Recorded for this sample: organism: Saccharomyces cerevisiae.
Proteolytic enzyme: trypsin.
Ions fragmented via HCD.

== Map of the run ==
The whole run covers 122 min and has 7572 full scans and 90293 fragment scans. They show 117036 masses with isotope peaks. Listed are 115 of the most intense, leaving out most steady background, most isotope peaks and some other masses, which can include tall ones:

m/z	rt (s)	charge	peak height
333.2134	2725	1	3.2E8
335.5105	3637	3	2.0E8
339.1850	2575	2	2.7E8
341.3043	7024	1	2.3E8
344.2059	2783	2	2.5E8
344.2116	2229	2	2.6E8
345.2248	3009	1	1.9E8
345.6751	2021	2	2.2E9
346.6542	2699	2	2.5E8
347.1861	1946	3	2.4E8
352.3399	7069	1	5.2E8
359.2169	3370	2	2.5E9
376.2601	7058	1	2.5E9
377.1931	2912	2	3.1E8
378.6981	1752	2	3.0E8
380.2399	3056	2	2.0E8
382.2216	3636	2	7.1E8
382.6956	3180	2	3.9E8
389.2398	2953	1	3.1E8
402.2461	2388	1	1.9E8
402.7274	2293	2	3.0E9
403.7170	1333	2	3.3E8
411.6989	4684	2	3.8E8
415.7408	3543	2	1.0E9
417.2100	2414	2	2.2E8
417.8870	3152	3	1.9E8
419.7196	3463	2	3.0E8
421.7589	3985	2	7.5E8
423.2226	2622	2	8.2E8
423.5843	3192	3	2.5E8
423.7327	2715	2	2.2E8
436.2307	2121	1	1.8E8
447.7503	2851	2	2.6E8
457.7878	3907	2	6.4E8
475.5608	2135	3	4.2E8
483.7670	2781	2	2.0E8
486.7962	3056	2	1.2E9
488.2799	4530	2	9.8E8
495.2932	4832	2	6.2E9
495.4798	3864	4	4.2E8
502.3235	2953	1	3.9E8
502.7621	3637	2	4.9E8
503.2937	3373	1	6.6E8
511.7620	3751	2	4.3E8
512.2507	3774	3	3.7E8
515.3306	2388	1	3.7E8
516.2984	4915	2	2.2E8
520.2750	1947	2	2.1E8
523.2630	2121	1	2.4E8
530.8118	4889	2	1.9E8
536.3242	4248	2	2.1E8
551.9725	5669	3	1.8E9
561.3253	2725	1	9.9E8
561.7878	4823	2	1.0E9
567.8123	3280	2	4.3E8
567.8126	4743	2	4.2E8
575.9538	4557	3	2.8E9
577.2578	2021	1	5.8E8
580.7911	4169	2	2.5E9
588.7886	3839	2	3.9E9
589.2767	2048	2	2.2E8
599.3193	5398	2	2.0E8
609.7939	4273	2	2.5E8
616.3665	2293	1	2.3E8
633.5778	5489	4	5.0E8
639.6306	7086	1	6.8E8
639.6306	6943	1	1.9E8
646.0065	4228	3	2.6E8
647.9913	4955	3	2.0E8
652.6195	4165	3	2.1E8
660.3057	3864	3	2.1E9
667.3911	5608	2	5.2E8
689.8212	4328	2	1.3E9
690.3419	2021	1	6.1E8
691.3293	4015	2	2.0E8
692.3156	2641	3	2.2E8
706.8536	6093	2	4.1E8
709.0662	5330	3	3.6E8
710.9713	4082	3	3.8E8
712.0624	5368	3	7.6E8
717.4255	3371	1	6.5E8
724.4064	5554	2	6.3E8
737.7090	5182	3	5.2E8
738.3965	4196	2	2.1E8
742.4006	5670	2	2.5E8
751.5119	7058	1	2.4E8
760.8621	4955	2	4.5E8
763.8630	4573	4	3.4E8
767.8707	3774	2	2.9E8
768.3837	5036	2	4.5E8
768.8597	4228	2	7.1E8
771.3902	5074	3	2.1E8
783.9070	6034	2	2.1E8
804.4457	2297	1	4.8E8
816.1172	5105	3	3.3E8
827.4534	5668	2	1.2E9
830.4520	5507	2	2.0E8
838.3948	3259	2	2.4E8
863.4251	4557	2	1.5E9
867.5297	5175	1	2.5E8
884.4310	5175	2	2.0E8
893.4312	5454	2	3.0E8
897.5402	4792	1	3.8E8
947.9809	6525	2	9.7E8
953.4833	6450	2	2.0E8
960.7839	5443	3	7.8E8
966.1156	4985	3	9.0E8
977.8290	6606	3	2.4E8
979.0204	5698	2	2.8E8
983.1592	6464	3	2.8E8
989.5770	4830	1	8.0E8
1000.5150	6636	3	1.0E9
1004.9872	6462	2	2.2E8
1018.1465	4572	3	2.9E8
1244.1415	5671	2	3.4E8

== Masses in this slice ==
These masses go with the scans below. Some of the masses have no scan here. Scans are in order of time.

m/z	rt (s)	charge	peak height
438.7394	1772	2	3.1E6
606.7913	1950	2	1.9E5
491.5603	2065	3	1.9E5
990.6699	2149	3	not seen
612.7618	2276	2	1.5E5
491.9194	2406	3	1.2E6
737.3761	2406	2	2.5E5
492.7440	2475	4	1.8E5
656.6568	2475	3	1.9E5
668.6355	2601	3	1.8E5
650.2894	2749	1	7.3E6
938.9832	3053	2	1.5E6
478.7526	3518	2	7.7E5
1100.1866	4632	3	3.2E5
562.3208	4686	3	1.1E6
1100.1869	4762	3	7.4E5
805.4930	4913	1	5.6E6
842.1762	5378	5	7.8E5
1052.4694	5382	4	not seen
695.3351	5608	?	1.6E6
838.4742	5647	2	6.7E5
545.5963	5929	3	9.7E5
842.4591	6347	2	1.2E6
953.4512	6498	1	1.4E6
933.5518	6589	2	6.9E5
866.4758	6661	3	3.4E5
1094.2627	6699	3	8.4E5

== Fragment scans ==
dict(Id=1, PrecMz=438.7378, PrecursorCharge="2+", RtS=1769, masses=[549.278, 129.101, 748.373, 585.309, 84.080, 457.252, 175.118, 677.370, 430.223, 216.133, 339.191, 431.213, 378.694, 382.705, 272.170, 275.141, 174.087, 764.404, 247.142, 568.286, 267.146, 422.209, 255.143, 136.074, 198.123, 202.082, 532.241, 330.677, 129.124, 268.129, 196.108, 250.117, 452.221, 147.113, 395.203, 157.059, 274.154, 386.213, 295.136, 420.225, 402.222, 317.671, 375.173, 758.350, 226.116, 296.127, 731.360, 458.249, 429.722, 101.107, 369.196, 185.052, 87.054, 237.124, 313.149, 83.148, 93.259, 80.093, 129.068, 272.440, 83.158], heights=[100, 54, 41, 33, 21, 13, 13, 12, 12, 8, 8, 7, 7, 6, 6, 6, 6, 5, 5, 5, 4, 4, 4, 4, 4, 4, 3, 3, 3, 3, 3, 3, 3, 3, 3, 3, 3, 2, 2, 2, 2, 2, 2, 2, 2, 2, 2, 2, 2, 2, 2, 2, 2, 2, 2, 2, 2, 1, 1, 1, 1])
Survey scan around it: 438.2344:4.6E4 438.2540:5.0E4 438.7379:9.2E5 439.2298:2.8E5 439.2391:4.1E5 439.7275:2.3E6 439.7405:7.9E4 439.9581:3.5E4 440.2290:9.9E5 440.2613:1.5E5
Annotated peaks: 84.080 = imm K-NH3, 87.054 = imm N, 101.107 = a(1), 136.074 = imm Y, 175.118 = y(1), 255.143 = y(2)-NH3, 272.170 = y(2), 274.154 = b(2)-H2O, 275.141 = b(2)-NH3, 386.213 = y(3), 420.225 = b(3), 430.223 = prec-NH3²⁺, 457.252 = y(4), 568.286 = y(5)-NH3, 585.309 = y(5), 748.373 = y(6)
Possible identities:
- KYQANPR, probability 0.99

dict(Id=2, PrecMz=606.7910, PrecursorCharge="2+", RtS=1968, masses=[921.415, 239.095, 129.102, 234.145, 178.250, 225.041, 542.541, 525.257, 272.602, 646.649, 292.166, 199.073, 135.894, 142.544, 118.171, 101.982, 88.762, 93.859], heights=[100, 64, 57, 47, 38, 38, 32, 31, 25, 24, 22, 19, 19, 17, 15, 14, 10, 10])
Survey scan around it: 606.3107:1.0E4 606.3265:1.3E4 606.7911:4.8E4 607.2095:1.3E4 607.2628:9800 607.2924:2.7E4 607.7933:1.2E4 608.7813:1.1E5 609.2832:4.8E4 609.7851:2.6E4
Annotated peaks: 129.102 = y(1)-H2O, 234.145 = y(2), 292.166 = b(2), 525.257 = y(10)²⁺, 921.415 = y(9)
Possible identities:
- YKGTESSPESK, probability 0.90

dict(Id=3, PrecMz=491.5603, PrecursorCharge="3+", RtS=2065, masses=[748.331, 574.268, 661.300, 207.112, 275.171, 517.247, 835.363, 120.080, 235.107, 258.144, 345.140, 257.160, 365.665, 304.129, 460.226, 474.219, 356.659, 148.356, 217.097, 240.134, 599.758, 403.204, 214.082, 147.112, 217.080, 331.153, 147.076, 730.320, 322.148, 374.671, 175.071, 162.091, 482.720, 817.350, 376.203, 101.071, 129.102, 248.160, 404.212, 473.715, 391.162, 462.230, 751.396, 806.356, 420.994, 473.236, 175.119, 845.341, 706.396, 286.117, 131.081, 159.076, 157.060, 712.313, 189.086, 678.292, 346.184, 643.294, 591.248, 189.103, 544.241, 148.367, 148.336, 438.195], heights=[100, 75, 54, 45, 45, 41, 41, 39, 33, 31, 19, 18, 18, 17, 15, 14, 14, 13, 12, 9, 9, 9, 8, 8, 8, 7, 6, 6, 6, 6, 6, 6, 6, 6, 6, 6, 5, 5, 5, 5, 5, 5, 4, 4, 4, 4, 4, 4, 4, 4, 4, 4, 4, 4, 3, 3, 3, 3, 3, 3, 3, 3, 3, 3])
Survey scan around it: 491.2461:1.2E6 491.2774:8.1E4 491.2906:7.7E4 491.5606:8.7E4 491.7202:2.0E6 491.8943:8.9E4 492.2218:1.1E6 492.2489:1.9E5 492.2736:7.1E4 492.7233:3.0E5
Annotated peaks: 101.071 = imm Q, 131.081 = a(2), 159.076 = b(2), 175.119 = y(1), 240.134 = b(3)-H2O, 258.144 = b(3), 473.236 = b(5), 544.241 = y(10)²⁺, 599.758 = y(11)-NH3²⁺, 678.292 = y(6), 806.356 = y(7), 835.363 = b(9)-NH3
Possible identities:
- SAVQSGHQGSNNMR, probability 0.90
Further peaks fit a co-eluting peptide: FSSSGGGGGGGR/2 at m/z 491.72, with 235.107 = b(2), 346.184 = y(4), 403.204 = y(5), 460.226 = y(6), 517.247 = y(7), 574.268 = y(8), 661.300 = y(9), 748.331 = y(10)

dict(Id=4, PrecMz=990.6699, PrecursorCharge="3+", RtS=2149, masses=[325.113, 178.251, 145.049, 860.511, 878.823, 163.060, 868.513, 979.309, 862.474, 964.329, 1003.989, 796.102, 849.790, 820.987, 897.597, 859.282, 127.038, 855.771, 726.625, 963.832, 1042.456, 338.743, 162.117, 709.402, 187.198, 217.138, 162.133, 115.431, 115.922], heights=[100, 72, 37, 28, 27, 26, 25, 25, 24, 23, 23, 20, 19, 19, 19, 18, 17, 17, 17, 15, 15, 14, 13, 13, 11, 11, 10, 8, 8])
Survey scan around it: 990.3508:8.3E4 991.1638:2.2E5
Annotated peaks: none
Possible identities: unidentified

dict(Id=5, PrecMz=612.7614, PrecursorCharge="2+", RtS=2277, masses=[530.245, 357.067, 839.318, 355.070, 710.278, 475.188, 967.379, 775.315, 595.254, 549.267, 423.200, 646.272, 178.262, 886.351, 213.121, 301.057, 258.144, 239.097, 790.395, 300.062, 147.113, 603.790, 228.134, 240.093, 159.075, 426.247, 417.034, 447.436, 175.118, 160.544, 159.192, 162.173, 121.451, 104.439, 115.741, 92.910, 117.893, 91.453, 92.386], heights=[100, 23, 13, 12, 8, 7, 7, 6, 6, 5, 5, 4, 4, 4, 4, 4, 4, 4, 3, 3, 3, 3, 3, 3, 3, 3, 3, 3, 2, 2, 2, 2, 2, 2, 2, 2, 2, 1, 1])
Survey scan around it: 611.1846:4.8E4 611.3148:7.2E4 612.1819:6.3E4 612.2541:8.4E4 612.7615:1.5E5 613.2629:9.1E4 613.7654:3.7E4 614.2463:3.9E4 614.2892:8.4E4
Annotated peaks: 159.075 = b(2), 175.118 = y(1), 258.144 = b(3), 423.200 = y(3), 475.188 = y(8)-H2O²⁺, 595.254 = y(5), 710.278 = y(6), 775.315 = y(7)-CH4SO, 839.318 = y(7), 886.351 = b(9)-NH3, 967.379 = y(8)
Possible identities:
- SAVQEN[Deamidated]GDTM[Oxidation]R, probability 0.99

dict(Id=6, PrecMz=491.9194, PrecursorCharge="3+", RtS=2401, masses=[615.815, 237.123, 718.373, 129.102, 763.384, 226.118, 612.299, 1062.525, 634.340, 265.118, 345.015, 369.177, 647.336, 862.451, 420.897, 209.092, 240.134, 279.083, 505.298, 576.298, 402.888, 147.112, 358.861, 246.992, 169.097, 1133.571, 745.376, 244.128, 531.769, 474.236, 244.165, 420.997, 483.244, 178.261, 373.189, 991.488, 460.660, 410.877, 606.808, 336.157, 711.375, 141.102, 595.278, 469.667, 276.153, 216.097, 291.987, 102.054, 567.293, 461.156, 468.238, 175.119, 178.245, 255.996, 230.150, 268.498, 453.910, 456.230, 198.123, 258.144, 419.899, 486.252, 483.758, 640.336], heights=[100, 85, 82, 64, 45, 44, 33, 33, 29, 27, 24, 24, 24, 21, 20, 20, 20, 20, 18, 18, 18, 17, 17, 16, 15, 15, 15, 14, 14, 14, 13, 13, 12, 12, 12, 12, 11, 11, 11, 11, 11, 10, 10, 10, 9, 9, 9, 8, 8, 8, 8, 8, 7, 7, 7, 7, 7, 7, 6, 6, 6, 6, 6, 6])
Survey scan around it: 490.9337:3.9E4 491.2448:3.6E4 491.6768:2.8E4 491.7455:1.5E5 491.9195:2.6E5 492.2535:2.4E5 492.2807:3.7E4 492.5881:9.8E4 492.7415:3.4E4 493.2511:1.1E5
Annotated peaks: 102.054 = imm E, 129.102 = y(1)-H2O, 147.112 = y(1), 226.118 = b(2)-H2O, 240.134 = int. PAA, 244.128 = b(2), 258.144 = y(2)-H2O, 276.153 = y(2), 369.177 = int. PAAE, 373.189 = y(6)-H2O²⁺, 410.877 = y(11)³⁺, 486.252 = prec-NH3³⁺, 505.298 = y(4), 531.769 = y(9)²⁺, 567.293 = y(10)²⁺, 595.278 = b(6)-NH3, 606.808 = y(11)-H2O²⁺, 612.299 = b(6), 615.815 = y(11)²⁺, 634.340 = y(5), 711.375 = b(7), 745.376 = y(6)-H2O, 763.384 = y(6), 862.451 = y(7), 991.488 = y(8), 1062.525 = y(9), 1133.571 = y(10)
Possible identities:
- DKPAAEVEETKEK, probability 0.99

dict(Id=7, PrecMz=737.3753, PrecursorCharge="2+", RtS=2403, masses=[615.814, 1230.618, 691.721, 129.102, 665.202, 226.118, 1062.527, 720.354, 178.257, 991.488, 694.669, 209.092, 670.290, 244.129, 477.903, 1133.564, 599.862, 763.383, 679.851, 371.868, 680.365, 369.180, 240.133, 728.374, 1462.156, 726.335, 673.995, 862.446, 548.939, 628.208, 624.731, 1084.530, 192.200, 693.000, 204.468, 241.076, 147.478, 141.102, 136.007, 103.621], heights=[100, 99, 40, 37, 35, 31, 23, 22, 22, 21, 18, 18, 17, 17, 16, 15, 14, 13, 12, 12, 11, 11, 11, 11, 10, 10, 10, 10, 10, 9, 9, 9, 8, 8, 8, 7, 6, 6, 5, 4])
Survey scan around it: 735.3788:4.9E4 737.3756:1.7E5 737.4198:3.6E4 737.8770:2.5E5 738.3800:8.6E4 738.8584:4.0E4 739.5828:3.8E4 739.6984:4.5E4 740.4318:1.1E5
The same neutral mass as scan 6, at another charge and at about the same time. The peaks in common include scan 6's b(2), y(6), y(7), y(8), y(9), y(10) and y(11)²⁺.
Annotated peaks: 129.102 = y(1)-H2O, 226.118 = b(2)-H2O, 240.133 = int. PAA, 244.129 = b(2), 615.814 = y(11)²⁺, 679.851 = y(12)²⁺, 728.374 = prec-H2O²⁺, 763.383 = y(6), 862.446 = y(7), 991.488 = y(8), 1062.527 = y(9), 1133.564 = y(10), 1230.618 = y(11)
Possible identities:
- DKPAAEVEETKEK, probability 0.99

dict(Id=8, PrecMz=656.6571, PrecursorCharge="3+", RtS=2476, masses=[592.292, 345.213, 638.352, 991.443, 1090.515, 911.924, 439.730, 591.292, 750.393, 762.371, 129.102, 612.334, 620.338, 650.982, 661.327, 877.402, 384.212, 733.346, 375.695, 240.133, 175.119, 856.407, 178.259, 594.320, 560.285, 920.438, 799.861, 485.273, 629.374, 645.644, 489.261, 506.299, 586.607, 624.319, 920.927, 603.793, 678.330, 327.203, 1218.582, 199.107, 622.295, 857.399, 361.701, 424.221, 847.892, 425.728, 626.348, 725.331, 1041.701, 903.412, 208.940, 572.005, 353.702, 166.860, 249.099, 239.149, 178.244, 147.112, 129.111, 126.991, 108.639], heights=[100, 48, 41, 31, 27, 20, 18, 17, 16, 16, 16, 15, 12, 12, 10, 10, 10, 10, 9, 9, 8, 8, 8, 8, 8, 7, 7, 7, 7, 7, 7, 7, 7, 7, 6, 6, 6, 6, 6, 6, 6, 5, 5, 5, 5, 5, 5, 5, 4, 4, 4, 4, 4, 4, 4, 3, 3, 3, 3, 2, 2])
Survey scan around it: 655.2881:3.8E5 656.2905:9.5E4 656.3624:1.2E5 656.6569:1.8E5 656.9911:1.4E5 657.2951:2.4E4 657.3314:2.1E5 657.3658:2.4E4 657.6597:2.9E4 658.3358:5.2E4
Annotated peaks: 175.119 = y(1), 239.149 = b(2)-H2O, 240.133 = b(2)-NH3, 375.695 = b(6)²⁺, 439.730 = b(7)²⁺, 485.273 = b(4), 489.261 = b(8)²⁺, 560.285 = y(4), 603.793 = b(10)²⁺, 650.982 = prec-NH3³⁺, 661.327 = y(5), 678.330 = y(11)²⁺, 733.346 = y(12)-H2O²⁺, 750.393 = b(6), 762.371 = y(6), 799.861 = y(13)²⁺, 847.892 = y(14)-NH3²⁺, 856.407 = y(14)²⁺, 877.402 = y(7), 911.924 = y(15)-NH3²⁺, 920.438 = y(15)²⁺, 991.443 = y(8), 1090.515 = y(9), 1218.582 = y(10)
Possible identities:
- KQIDQHQVNDTTQQER, probability 0.99

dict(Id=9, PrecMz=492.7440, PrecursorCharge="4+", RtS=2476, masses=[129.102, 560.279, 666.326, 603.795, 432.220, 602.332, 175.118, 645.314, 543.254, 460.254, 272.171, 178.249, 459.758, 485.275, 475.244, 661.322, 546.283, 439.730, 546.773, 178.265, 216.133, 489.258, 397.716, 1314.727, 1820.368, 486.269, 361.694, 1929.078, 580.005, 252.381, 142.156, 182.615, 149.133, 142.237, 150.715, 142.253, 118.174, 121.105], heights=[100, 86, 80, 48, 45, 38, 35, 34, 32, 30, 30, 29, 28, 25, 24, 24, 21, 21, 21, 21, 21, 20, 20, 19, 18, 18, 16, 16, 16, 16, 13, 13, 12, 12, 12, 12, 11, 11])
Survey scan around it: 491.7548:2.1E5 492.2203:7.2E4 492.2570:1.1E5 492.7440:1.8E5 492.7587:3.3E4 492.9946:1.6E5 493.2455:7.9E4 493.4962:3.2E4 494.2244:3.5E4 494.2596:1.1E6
Same neutral mass as scan 8, in a different charge state and at about the same time. Shared peaks include scan 8's b(4), b(7)²⁺, b(8)²⁺, b(10)²⁺, y(1), y(4) and y(5).
Annotated peaks: 175.118 = y(1), 432.220 = y(3), 439.730 = b(7)²⁺, 485.275 = b(4), 489.258 = b(8)²⁺, 543.254 = y(4)-NH3, 546.283 = b(9)²⁺, 560.279 = y(4), 603.795 = b(10)²⁺, 645.314 = b(11)-H2O²⁺, 661.322 = y(5)
Possible identities:
- KQIDQHQVNDTTQQER, probability 0.99

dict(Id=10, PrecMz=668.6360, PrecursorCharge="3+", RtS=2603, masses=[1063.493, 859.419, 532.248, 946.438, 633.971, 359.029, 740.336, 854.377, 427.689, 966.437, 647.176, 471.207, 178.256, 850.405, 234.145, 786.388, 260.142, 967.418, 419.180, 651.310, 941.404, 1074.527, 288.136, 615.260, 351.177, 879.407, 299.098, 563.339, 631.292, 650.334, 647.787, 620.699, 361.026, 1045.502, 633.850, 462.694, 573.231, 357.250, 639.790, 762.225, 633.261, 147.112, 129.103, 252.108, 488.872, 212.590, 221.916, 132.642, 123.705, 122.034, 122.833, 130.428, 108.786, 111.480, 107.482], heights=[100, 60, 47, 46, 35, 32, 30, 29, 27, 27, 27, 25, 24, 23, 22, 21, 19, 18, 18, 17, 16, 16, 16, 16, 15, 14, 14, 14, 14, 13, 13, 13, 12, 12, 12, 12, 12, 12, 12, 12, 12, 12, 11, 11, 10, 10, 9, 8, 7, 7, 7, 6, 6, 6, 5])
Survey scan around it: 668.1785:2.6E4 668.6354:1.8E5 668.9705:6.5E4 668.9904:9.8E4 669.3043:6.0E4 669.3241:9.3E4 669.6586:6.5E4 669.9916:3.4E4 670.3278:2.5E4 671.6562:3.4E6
Annotated peaks: 129.103 = y(1)-H2O, 147.112 = y(1), 234.145 = y(2), 252.108 = b(2), 351.177 = b(3), 419.180 = b(8)-NH3²⁺, 427.689 = b(8)²⁺, 462.694 = b(9)-NH3²⁺, 471.207 = b(9)²⁺, 532.248 = y(10)²⁺, 740.336 = b(7), 854.377 = b(8), 879.407 = y(8), 941.404 = b(9), 966.437 = y(9), 1063.493 = y(10)
Possible identities:
- HNVSTSNNSPSTDNDSISK, probability 0.99

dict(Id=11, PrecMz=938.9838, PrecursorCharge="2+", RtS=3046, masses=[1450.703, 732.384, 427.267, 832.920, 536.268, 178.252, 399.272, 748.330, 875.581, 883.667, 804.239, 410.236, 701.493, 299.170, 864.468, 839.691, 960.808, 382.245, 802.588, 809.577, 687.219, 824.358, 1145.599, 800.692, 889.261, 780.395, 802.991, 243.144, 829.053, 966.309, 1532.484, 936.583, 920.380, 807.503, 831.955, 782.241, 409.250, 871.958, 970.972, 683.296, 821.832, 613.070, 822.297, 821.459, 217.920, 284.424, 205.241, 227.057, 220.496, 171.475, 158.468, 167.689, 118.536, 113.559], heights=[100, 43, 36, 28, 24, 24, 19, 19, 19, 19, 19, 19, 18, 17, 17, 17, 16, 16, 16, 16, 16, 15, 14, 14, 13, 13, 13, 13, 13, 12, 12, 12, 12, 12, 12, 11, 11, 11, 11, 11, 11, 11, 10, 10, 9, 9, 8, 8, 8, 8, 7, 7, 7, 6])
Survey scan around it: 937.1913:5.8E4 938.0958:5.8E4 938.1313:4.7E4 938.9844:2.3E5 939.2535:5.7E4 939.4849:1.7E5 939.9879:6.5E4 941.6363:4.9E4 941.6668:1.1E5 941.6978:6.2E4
Annotated peaks: 243.144 = b(2), 299.170 = int. NAL, 399.272 = a(4), 409.250 = b(4)-H2O, 410.236 = b(4)-NH3, 427.267 = b(4), 536.268 = y(5), 732.384 = y(7), 1450.703 = y(15)
Possible identities:
- KNALPSSTSTSAPVSSTNK, probability 0.60

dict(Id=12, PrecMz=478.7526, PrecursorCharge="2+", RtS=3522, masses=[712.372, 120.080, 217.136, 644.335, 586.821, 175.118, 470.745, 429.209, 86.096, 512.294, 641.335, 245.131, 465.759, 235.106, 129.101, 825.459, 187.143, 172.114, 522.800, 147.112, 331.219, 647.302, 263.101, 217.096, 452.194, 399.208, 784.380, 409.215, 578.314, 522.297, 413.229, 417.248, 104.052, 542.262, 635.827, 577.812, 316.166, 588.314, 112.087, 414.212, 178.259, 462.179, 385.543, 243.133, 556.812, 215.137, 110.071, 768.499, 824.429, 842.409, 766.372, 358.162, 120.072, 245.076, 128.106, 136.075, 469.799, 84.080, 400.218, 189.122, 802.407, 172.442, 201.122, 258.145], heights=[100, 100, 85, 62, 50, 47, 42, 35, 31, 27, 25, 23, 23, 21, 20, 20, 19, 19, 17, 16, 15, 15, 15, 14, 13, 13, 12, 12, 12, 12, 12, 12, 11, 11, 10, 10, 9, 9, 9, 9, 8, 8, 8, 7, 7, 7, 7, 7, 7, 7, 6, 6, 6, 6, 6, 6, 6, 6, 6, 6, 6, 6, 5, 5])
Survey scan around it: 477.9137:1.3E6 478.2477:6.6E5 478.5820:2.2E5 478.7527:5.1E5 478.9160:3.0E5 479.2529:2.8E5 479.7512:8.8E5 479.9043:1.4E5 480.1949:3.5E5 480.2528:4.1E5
Annotated peaks: 86.096 = imm L/I, 104.052 = imm M, 110.071 = imm H, 112.087 = imm R-NH3, 175.118 = y(1), 217.136 = a(2), 245.131 = b(2), 316.166 = b(3), 399.208 = y(3), 413.229 = y(7)²⁺, 512.294 = y(4), 641.335 = y(5), 712.372 = y(6), 825.459 = y(7)
Possible identities:
- MLAELSHR, probability 0.99

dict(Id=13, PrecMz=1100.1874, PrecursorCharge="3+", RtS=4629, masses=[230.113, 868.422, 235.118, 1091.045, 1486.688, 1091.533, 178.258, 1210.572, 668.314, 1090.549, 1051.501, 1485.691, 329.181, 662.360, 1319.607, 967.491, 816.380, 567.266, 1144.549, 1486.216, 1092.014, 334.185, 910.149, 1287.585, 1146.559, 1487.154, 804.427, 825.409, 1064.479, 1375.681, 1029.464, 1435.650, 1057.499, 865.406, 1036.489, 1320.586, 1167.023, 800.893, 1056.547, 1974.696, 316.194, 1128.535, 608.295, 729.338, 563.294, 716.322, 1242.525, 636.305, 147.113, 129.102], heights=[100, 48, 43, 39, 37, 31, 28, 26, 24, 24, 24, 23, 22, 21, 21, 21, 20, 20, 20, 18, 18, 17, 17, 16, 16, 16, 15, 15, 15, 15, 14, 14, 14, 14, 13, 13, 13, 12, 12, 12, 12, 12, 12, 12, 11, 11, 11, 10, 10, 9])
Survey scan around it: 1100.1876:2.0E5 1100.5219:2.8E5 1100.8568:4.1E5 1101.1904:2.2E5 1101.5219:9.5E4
Annotated peaks: 129.102 = y(1)-H2O, 147.113 = y(1), 230.113 = b(2), 329.181 = b(3), 334.185 = int. VPH, 563.294 = b(5), 567.266 = y(4), 662.360 = b(6), 668.314 = y(5), 729.338 = int. PHVYTM, 804.427 = y(7)-CH4SO, 825.409 = b(7), 868.422 = y(7), 967.491 = y(8), 1029.464 = y(17)²⁺, 1036.489 = b(18)-NH3²⁺, 1057.499 = b(9), 1144.549 = b(10), 1210.572 = y(10), 1375.681 = y(12)-CH4SO, 1485.691 = y(25)²⁺
Possible identities:
- TQVPHVYTMSPTKEEMTQNEVSITC[+71.0371]M[+15.9949]VK, probability 0.90

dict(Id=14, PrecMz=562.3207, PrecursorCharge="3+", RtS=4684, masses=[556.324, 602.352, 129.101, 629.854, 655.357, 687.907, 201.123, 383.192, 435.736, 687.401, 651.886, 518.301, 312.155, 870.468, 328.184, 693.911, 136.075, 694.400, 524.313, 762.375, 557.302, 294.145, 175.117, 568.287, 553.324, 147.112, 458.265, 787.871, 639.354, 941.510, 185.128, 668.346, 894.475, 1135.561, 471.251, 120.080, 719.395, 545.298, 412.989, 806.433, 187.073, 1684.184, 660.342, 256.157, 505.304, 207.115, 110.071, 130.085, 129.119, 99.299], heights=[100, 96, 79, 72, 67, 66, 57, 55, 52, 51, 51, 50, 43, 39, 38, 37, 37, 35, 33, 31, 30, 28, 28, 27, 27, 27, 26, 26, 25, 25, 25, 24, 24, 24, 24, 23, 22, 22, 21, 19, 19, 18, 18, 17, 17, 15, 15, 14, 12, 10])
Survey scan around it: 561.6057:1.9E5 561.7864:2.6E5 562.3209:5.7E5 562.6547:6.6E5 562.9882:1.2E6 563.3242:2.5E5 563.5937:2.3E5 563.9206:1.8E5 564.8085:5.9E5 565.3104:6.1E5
Annotated peaks: 129.101 = y(1)-H2O, 130.085 = y(1)-NH3, 147.112 = y(1), 294.145 = b(3)-H2O, 312.155 = b(3), 383.192 = b(4), 505.304 = y(4), 524.313 = y(9)²⁺, 556.324 = prec-H2O³⁺, 602.352 = y(11)²⁺, 651.886 = y(12)²⁺, 687.401 = y(13)²⁺, 687.907 = y(13)²⁺ M+1, 719.395 = y(6), 806.433 = y(7)
Possible identities:
- [Gln->pyro-Glu]-QTVAVGVIKSVDKTEK, probability 0.99

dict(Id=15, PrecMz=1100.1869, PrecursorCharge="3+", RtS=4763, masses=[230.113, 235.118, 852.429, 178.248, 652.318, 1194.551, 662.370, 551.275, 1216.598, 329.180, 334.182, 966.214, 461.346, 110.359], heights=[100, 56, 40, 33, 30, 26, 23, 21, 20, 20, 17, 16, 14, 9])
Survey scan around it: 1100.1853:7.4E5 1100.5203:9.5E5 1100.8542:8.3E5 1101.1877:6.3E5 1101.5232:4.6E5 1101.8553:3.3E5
Annotated peaks: 230.113 = b(2), 235.118 = int. PH, 329.180 = b(3), 551.275 = y(4), 652.318 = y(5), 662.370 = b(6), 852.429 = y(7)
Possible identities:
- TQVPHVYTM[+15.9949]SPTKEEMTQNEVSITC[+71.0371]MVK, probability 0.30
- TQVPHVYTMSPTKEEM[+15.9949]TQNEVSITC[+71.0371]MVK, probability 0.30
The doubt is over which residue is modified.

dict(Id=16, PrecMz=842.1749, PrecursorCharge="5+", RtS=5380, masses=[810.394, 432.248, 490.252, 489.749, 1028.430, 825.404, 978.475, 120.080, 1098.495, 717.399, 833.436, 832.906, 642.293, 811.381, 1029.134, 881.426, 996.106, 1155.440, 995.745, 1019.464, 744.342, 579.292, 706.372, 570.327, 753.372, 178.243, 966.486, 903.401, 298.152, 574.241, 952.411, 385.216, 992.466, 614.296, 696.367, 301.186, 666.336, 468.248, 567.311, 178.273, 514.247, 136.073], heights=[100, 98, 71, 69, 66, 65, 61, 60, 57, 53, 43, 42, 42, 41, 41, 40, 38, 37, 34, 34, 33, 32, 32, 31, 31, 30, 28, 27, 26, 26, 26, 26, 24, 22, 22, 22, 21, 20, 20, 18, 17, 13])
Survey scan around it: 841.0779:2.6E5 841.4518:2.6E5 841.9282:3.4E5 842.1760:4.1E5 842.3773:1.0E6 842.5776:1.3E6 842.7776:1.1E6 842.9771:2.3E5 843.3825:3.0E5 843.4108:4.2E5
Annotated peaks: 120.080 = imm F, 136.073 = imm Y, 432.248 = y(4), 489.749 = y(10)²⁺, 490.252 = y(10)²⁺ M+1, 642.293 = b(5), 666.336 = y(6), 753.372 = y(7), 810.394 = y(8), 881.426 = y(9), 978.475 = y(10)
Possible identities:
- FEDIHPYSVSYSWDKQVEDEDHM[Oxidation]EVFPAGSSFPSTK, probability 0.60

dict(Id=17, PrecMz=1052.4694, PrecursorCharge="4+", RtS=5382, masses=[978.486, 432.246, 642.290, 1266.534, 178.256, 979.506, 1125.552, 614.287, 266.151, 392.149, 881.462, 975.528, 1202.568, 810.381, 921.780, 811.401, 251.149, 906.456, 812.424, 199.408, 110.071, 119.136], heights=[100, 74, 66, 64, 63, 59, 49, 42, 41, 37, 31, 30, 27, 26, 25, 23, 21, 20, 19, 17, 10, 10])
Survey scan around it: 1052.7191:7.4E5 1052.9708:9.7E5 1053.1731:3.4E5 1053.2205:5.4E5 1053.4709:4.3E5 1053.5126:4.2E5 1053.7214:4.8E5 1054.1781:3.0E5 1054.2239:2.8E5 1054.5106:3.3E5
Annotated peaks: 110.071 = imm H, 251.149 = int. IH, 392.149 = b(3), 432.246 = y(4), 642.290 = b(5), 810.381 = y(15)-H2O²⁺, 978.486 = y(10), 1125.552 = y(11)
Possible identities:
- FEDIHPYSVSYSWDKQVEDEDHM[Oxidation]EVFPAGSSFPSTK, probability 0.60

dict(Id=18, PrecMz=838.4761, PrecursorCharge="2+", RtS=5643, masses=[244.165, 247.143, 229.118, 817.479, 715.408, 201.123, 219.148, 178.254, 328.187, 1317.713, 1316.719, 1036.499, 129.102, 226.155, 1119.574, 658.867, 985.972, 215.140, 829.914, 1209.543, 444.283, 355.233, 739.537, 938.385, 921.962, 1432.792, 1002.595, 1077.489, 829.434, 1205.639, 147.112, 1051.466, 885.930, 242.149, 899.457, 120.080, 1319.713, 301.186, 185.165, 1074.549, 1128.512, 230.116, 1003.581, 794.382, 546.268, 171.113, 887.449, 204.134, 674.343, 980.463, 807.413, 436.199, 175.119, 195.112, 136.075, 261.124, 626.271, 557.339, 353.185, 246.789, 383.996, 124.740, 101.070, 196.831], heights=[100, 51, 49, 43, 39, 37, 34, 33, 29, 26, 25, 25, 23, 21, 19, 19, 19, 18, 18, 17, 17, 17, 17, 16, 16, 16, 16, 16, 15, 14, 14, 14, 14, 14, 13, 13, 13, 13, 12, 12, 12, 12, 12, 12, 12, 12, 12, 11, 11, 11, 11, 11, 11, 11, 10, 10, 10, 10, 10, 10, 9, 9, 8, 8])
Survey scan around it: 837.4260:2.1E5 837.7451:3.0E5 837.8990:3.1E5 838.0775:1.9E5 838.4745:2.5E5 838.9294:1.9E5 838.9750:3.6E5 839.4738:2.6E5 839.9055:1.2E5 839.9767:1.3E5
Annotated peaks: 101.070 = imm Q, 120.080 = imm F, 129.102 = y(1)-H2O, 136.075 = imm Y, 147.112 = y(1), 219.148 = a(2), 226.155 = y(2)-H2O, 244.165 = y(2), 247.143 = b(2), 444.283 = y(4), 658.867 = y(12)²⁺, 674.343 = b(6), 715.408 = y(13)²⁺, 817.479 = y(7), 1002.595 = y(9), 1119.574 = b(10), 1316.719 = y(12), 1317.713 = y(12) M+1, 1319.713 = b(12), 1432.792 = b(13)
Possible identities:
- FVIGEQGKPYISLPK, probability 0.99

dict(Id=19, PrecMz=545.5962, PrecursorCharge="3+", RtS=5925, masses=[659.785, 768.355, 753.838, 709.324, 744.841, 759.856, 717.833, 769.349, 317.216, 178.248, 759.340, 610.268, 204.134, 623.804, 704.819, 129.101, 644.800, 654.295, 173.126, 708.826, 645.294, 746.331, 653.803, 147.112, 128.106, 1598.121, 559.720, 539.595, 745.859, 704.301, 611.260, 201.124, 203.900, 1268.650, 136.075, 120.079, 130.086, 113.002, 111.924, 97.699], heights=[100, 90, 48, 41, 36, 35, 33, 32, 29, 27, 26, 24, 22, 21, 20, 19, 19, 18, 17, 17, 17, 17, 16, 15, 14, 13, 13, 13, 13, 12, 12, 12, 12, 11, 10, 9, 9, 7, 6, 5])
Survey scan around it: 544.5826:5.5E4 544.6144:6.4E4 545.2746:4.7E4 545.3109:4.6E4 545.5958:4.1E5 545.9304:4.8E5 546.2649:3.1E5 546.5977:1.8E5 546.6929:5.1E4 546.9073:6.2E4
Annotated peaks: 120.079 = imm F, 129.101 = y(1)-H2O, 130.086 = y(1)-NH3, 136.075 = imm Y, 147.112 = y(1), 173.126 = a(2), 201.124 = b(2), 204.134 = y(2), 317.216 = y(3), 539.595 = prec-H2O³⁺, 644.800 = y(11)-H2O²⁺, 645.294 = y(11)-NH3²⁺, 653.803 = y(11)²⁺, 708.826 = y(12)-H2O²⁺, 709.324 = y(12)-NH3²⁺, 717.833 = y(12)²⁺, 759.340 = y(13)-H2O²⁺, 768.355 = y(13)²⁺
Possible identities:
- VTQYFGLLNEDLGK plus a calcium ion in place of two protons (+37.947 Da), site not determined, probability 0.40

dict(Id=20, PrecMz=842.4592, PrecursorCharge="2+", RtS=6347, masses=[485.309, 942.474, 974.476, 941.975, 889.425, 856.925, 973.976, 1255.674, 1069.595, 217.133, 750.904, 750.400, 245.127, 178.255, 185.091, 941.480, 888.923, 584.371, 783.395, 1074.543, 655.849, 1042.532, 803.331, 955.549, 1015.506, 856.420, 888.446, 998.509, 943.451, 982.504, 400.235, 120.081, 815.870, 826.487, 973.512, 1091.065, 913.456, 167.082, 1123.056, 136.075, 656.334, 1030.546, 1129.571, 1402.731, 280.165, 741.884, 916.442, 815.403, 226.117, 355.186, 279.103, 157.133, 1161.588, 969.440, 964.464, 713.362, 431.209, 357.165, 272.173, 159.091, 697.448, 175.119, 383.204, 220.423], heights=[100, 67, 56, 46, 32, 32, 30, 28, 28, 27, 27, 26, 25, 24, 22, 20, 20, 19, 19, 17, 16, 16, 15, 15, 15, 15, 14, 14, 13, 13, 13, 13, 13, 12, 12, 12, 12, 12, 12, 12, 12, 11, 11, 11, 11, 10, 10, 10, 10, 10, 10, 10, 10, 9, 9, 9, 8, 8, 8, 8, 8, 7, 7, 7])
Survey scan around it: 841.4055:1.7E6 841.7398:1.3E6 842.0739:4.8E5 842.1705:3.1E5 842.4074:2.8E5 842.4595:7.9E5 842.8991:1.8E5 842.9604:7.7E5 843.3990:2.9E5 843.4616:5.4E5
Annotated peaks: 120.081 = imm F, 157.133 = a(2), 159.091 = imm W, 431.209 = int. PFW, 485.309 = y(4), 584.371 = y(5), 697.448 = y(6), 741.884 = y(12)-NH3²⁺, 750.400 = y(12)²⁺, 750.904 = y(12)²⁺ M+1, 826.487 = y(7), 955.549 = y(8), 969.440 = b(8)-H2O, 1069.595 = y(9), 1255.674 = y(10), 1402.731 = y(11)
Possible identities:
- ALPFWNEEIVPQIK, probability 0.99

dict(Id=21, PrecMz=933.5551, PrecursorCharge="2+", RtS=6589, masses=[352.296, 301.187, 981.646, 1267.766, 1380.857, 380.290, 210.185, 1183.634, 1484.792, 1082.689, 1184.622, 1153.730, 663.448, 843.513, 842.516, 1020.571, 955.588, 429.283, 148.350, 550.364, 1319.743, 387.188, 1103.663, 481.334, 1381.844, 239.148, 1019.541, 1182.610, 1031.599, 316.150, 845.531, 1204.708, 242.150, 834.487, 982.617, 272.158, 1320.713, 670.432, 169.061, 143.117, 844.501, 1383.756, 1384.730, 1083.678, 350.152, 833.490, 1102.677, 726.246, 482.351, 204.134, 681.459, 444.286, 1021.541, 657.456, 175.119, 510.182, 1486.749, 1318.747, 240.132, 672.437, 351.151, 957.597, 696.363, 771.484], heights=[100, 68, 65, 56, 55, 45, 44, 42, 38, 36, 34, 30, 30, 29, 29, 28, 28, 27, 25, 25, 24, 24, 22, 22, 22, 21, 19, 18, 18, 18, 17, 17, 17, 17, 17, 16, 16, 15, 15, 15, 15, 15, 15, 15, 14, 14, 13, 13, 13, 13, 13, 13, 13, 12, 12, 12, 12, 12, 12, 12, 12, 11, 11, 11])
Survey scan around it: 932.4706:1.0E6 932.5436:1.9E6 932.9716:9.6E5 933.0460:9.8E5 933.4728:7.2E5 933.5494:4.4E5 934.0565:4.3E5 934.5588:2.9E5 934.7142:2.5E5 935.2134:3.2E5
Annotated peaks: 175.119 = y(1), 316.150 = b(3), 387.188 = b(4), 672.437 = y(6), 696.363 = b(7)-NH3, 833.490 = y(16)²⁺, 981.646 = y(9), 1082.689 = y(10), 1153.730 = y(11), 1267.766 = y(12), 1380.857 = y(13)
Possible identities:
- TVDAVLNATPIVLGLITR, probability 0.99

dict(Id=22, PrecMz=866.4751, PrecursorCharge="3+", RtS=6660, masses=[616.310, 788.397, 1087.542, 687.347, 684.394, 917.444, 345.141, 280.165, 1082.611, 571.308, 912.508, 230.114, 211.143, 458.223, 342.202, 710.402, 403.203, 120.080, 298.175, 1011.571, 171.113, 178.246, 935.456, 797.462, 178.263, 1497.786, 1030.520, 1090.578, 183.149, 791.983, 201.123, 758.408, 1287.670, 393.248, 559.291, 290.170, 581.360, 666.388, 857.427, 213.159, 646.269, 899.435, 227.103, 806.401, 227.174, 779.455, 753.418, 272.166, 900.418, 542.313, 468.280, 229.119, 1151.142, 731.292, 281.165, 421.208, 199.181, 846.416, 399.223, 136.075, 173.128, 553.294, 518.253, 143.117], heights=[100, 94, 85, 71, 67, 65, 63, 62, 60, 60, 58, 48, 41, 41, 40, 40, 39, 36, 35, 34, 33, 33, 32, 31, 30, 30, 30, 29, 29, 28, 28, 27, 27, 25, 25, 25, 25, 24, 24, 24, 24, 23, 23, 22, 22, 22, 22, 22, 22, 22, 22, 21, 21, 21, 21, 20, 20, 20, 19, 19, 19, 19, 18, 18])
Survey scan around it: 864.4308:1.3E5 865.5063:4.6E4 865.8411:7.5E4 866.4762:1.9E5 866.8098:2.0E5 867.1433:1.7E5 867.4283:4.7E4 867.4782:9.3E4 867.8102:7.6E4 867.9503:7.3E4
Annotated peaks: 143.117 = int. VA-CO, 171.113 = int. VA, 173.128 = int. LS-CO, 183.149 = int. PL-CO, 199.181 = int. LL-CO, 201.123 = int. LS, 211.143 = int. PL, 227.174 = int. LL, 229.119 = int. DL, 230.114 = b(2), 280.165 = int. PLS-H2O, 298.175 = int. PLS, 342.202 = int. DLL, 345.141 = b(3), 399.223 = int. LDVA, 403.203 = int. GIMT, 458.223 = b(4), 468.280 = int. PLSLG, 553.294 = b(5)-H2O, 559.291 = y(5)-H2O, 571.308 = b(5), 616.310 = y(6)-H2O, 666.388 = b(6)-H2O, 684.394 = b(6), 687.347 = y(7)-H2O, 758.408 = y(15)²⁺, 788.397 = y(8)-H2O, 806.401 = y(8), 912.508 = b(8), 917.444 = y(9)-H2O, 935.456 = y(9), 1011.571 = b(9), 1030.520 = y(10)-H2O, 1082.611 = b(10), 1087.542 = y(11)-H2O, 1287.670 = y(13)-H2O, 1497.786 = y(15)-H2O
Possible identities:
- TQDLLLLDVAPLSLGIETAGGIMTK[Formyl], probability 0.35

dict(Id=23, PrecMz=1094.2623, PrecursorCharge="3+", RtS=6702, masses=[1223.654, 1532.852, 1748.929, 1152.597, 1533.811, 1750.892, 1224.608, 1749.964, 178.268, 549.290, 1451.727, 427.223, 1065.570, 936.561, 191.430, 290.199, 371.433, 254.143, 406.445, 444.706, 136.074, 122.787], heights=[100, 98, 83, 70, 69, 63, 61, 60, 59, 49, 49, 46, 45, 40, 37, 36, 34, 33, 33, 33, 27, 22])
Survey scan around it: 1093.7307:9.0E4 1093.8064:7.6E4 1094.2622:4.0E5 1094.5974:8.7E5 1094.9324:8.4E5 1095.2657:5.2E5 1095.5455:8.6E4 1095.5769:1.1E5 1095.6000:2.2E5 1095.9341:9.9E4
Annotated peaks: 136.074 = imm Y, 1065.570 = y(9), 1152.597 = y(10), 1223.654 = y(11), 1532.852 = b(15), 1748.929 = y(16)
Possible identities:
- SKGYPIQFLTIGAGVPSLEVASEYIETLGLK, probability 0.60

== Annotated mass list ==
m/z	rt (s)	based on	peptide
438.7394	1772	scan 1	KYQANPR
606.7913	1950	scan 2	YKGTESSPESK
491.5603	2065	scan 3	SAVQSGHQGSNNMR
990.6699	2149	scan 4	unassigned
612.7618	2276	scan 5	SAVQEN[Deamidated]GDTM[Oxidation]R
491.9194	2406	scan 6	DKPAAEVEETKEK
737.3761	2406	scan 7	DKPAAEVEETKEK
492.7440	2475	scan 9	KQIDQHQVNDTTQQER
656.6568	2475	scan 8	KQIDQHQVNDTTQQER
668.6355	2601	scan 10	HNVSTSNNSPSTDNDSISK
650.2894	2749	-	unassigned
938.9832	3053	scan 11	KNALPSSTSTSAPVSSTNK (uncertain)
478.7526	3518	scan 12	MLAELSHR
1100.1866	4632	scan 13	TQVPHVYTMSPTKEEMTQNEVSITC[+71.0371]M[+15.9949]VK
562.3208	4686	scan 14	[Gln->pyro-Glu]-QTVAVGVIKSVDKTEK
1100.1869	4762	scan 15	TQVPHVYTM[+15.9949]SPTKEEMTQNEVSITC[+71.0371]MVK (only a guess)
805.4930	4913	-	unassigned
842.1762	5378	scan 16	FEDIHPYSVSYSWDKQVEDEDHM[Oxidation]EVFPAGSSFPSTK (uncertain)
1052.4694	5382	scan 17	FEDIHPYSVSYSWDKQVEDEDHM[Oxidation]EVFPAGSSFPSTK (uncertain)
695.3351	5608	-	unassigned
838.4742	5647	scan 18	FVIGEQGKPYISLPK
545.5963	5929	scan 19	VTQYFGLLNEDLGK + a calcium ion in place of two protons (+37.947 Da) (site open) (only a guess)
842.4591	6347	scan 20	ALPFWNEEIVPQIK
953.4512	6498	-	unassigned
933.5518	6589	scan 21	TVDAVLNATPIVLGLITR
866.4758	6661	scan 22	TQDLLLLDVAPLSLGIETAGGIMTK[Formyl] (only a guess)
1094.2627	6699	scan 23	SKGYPIQFLTIGAGVPSLEVASEYIETLGLK (uncertain)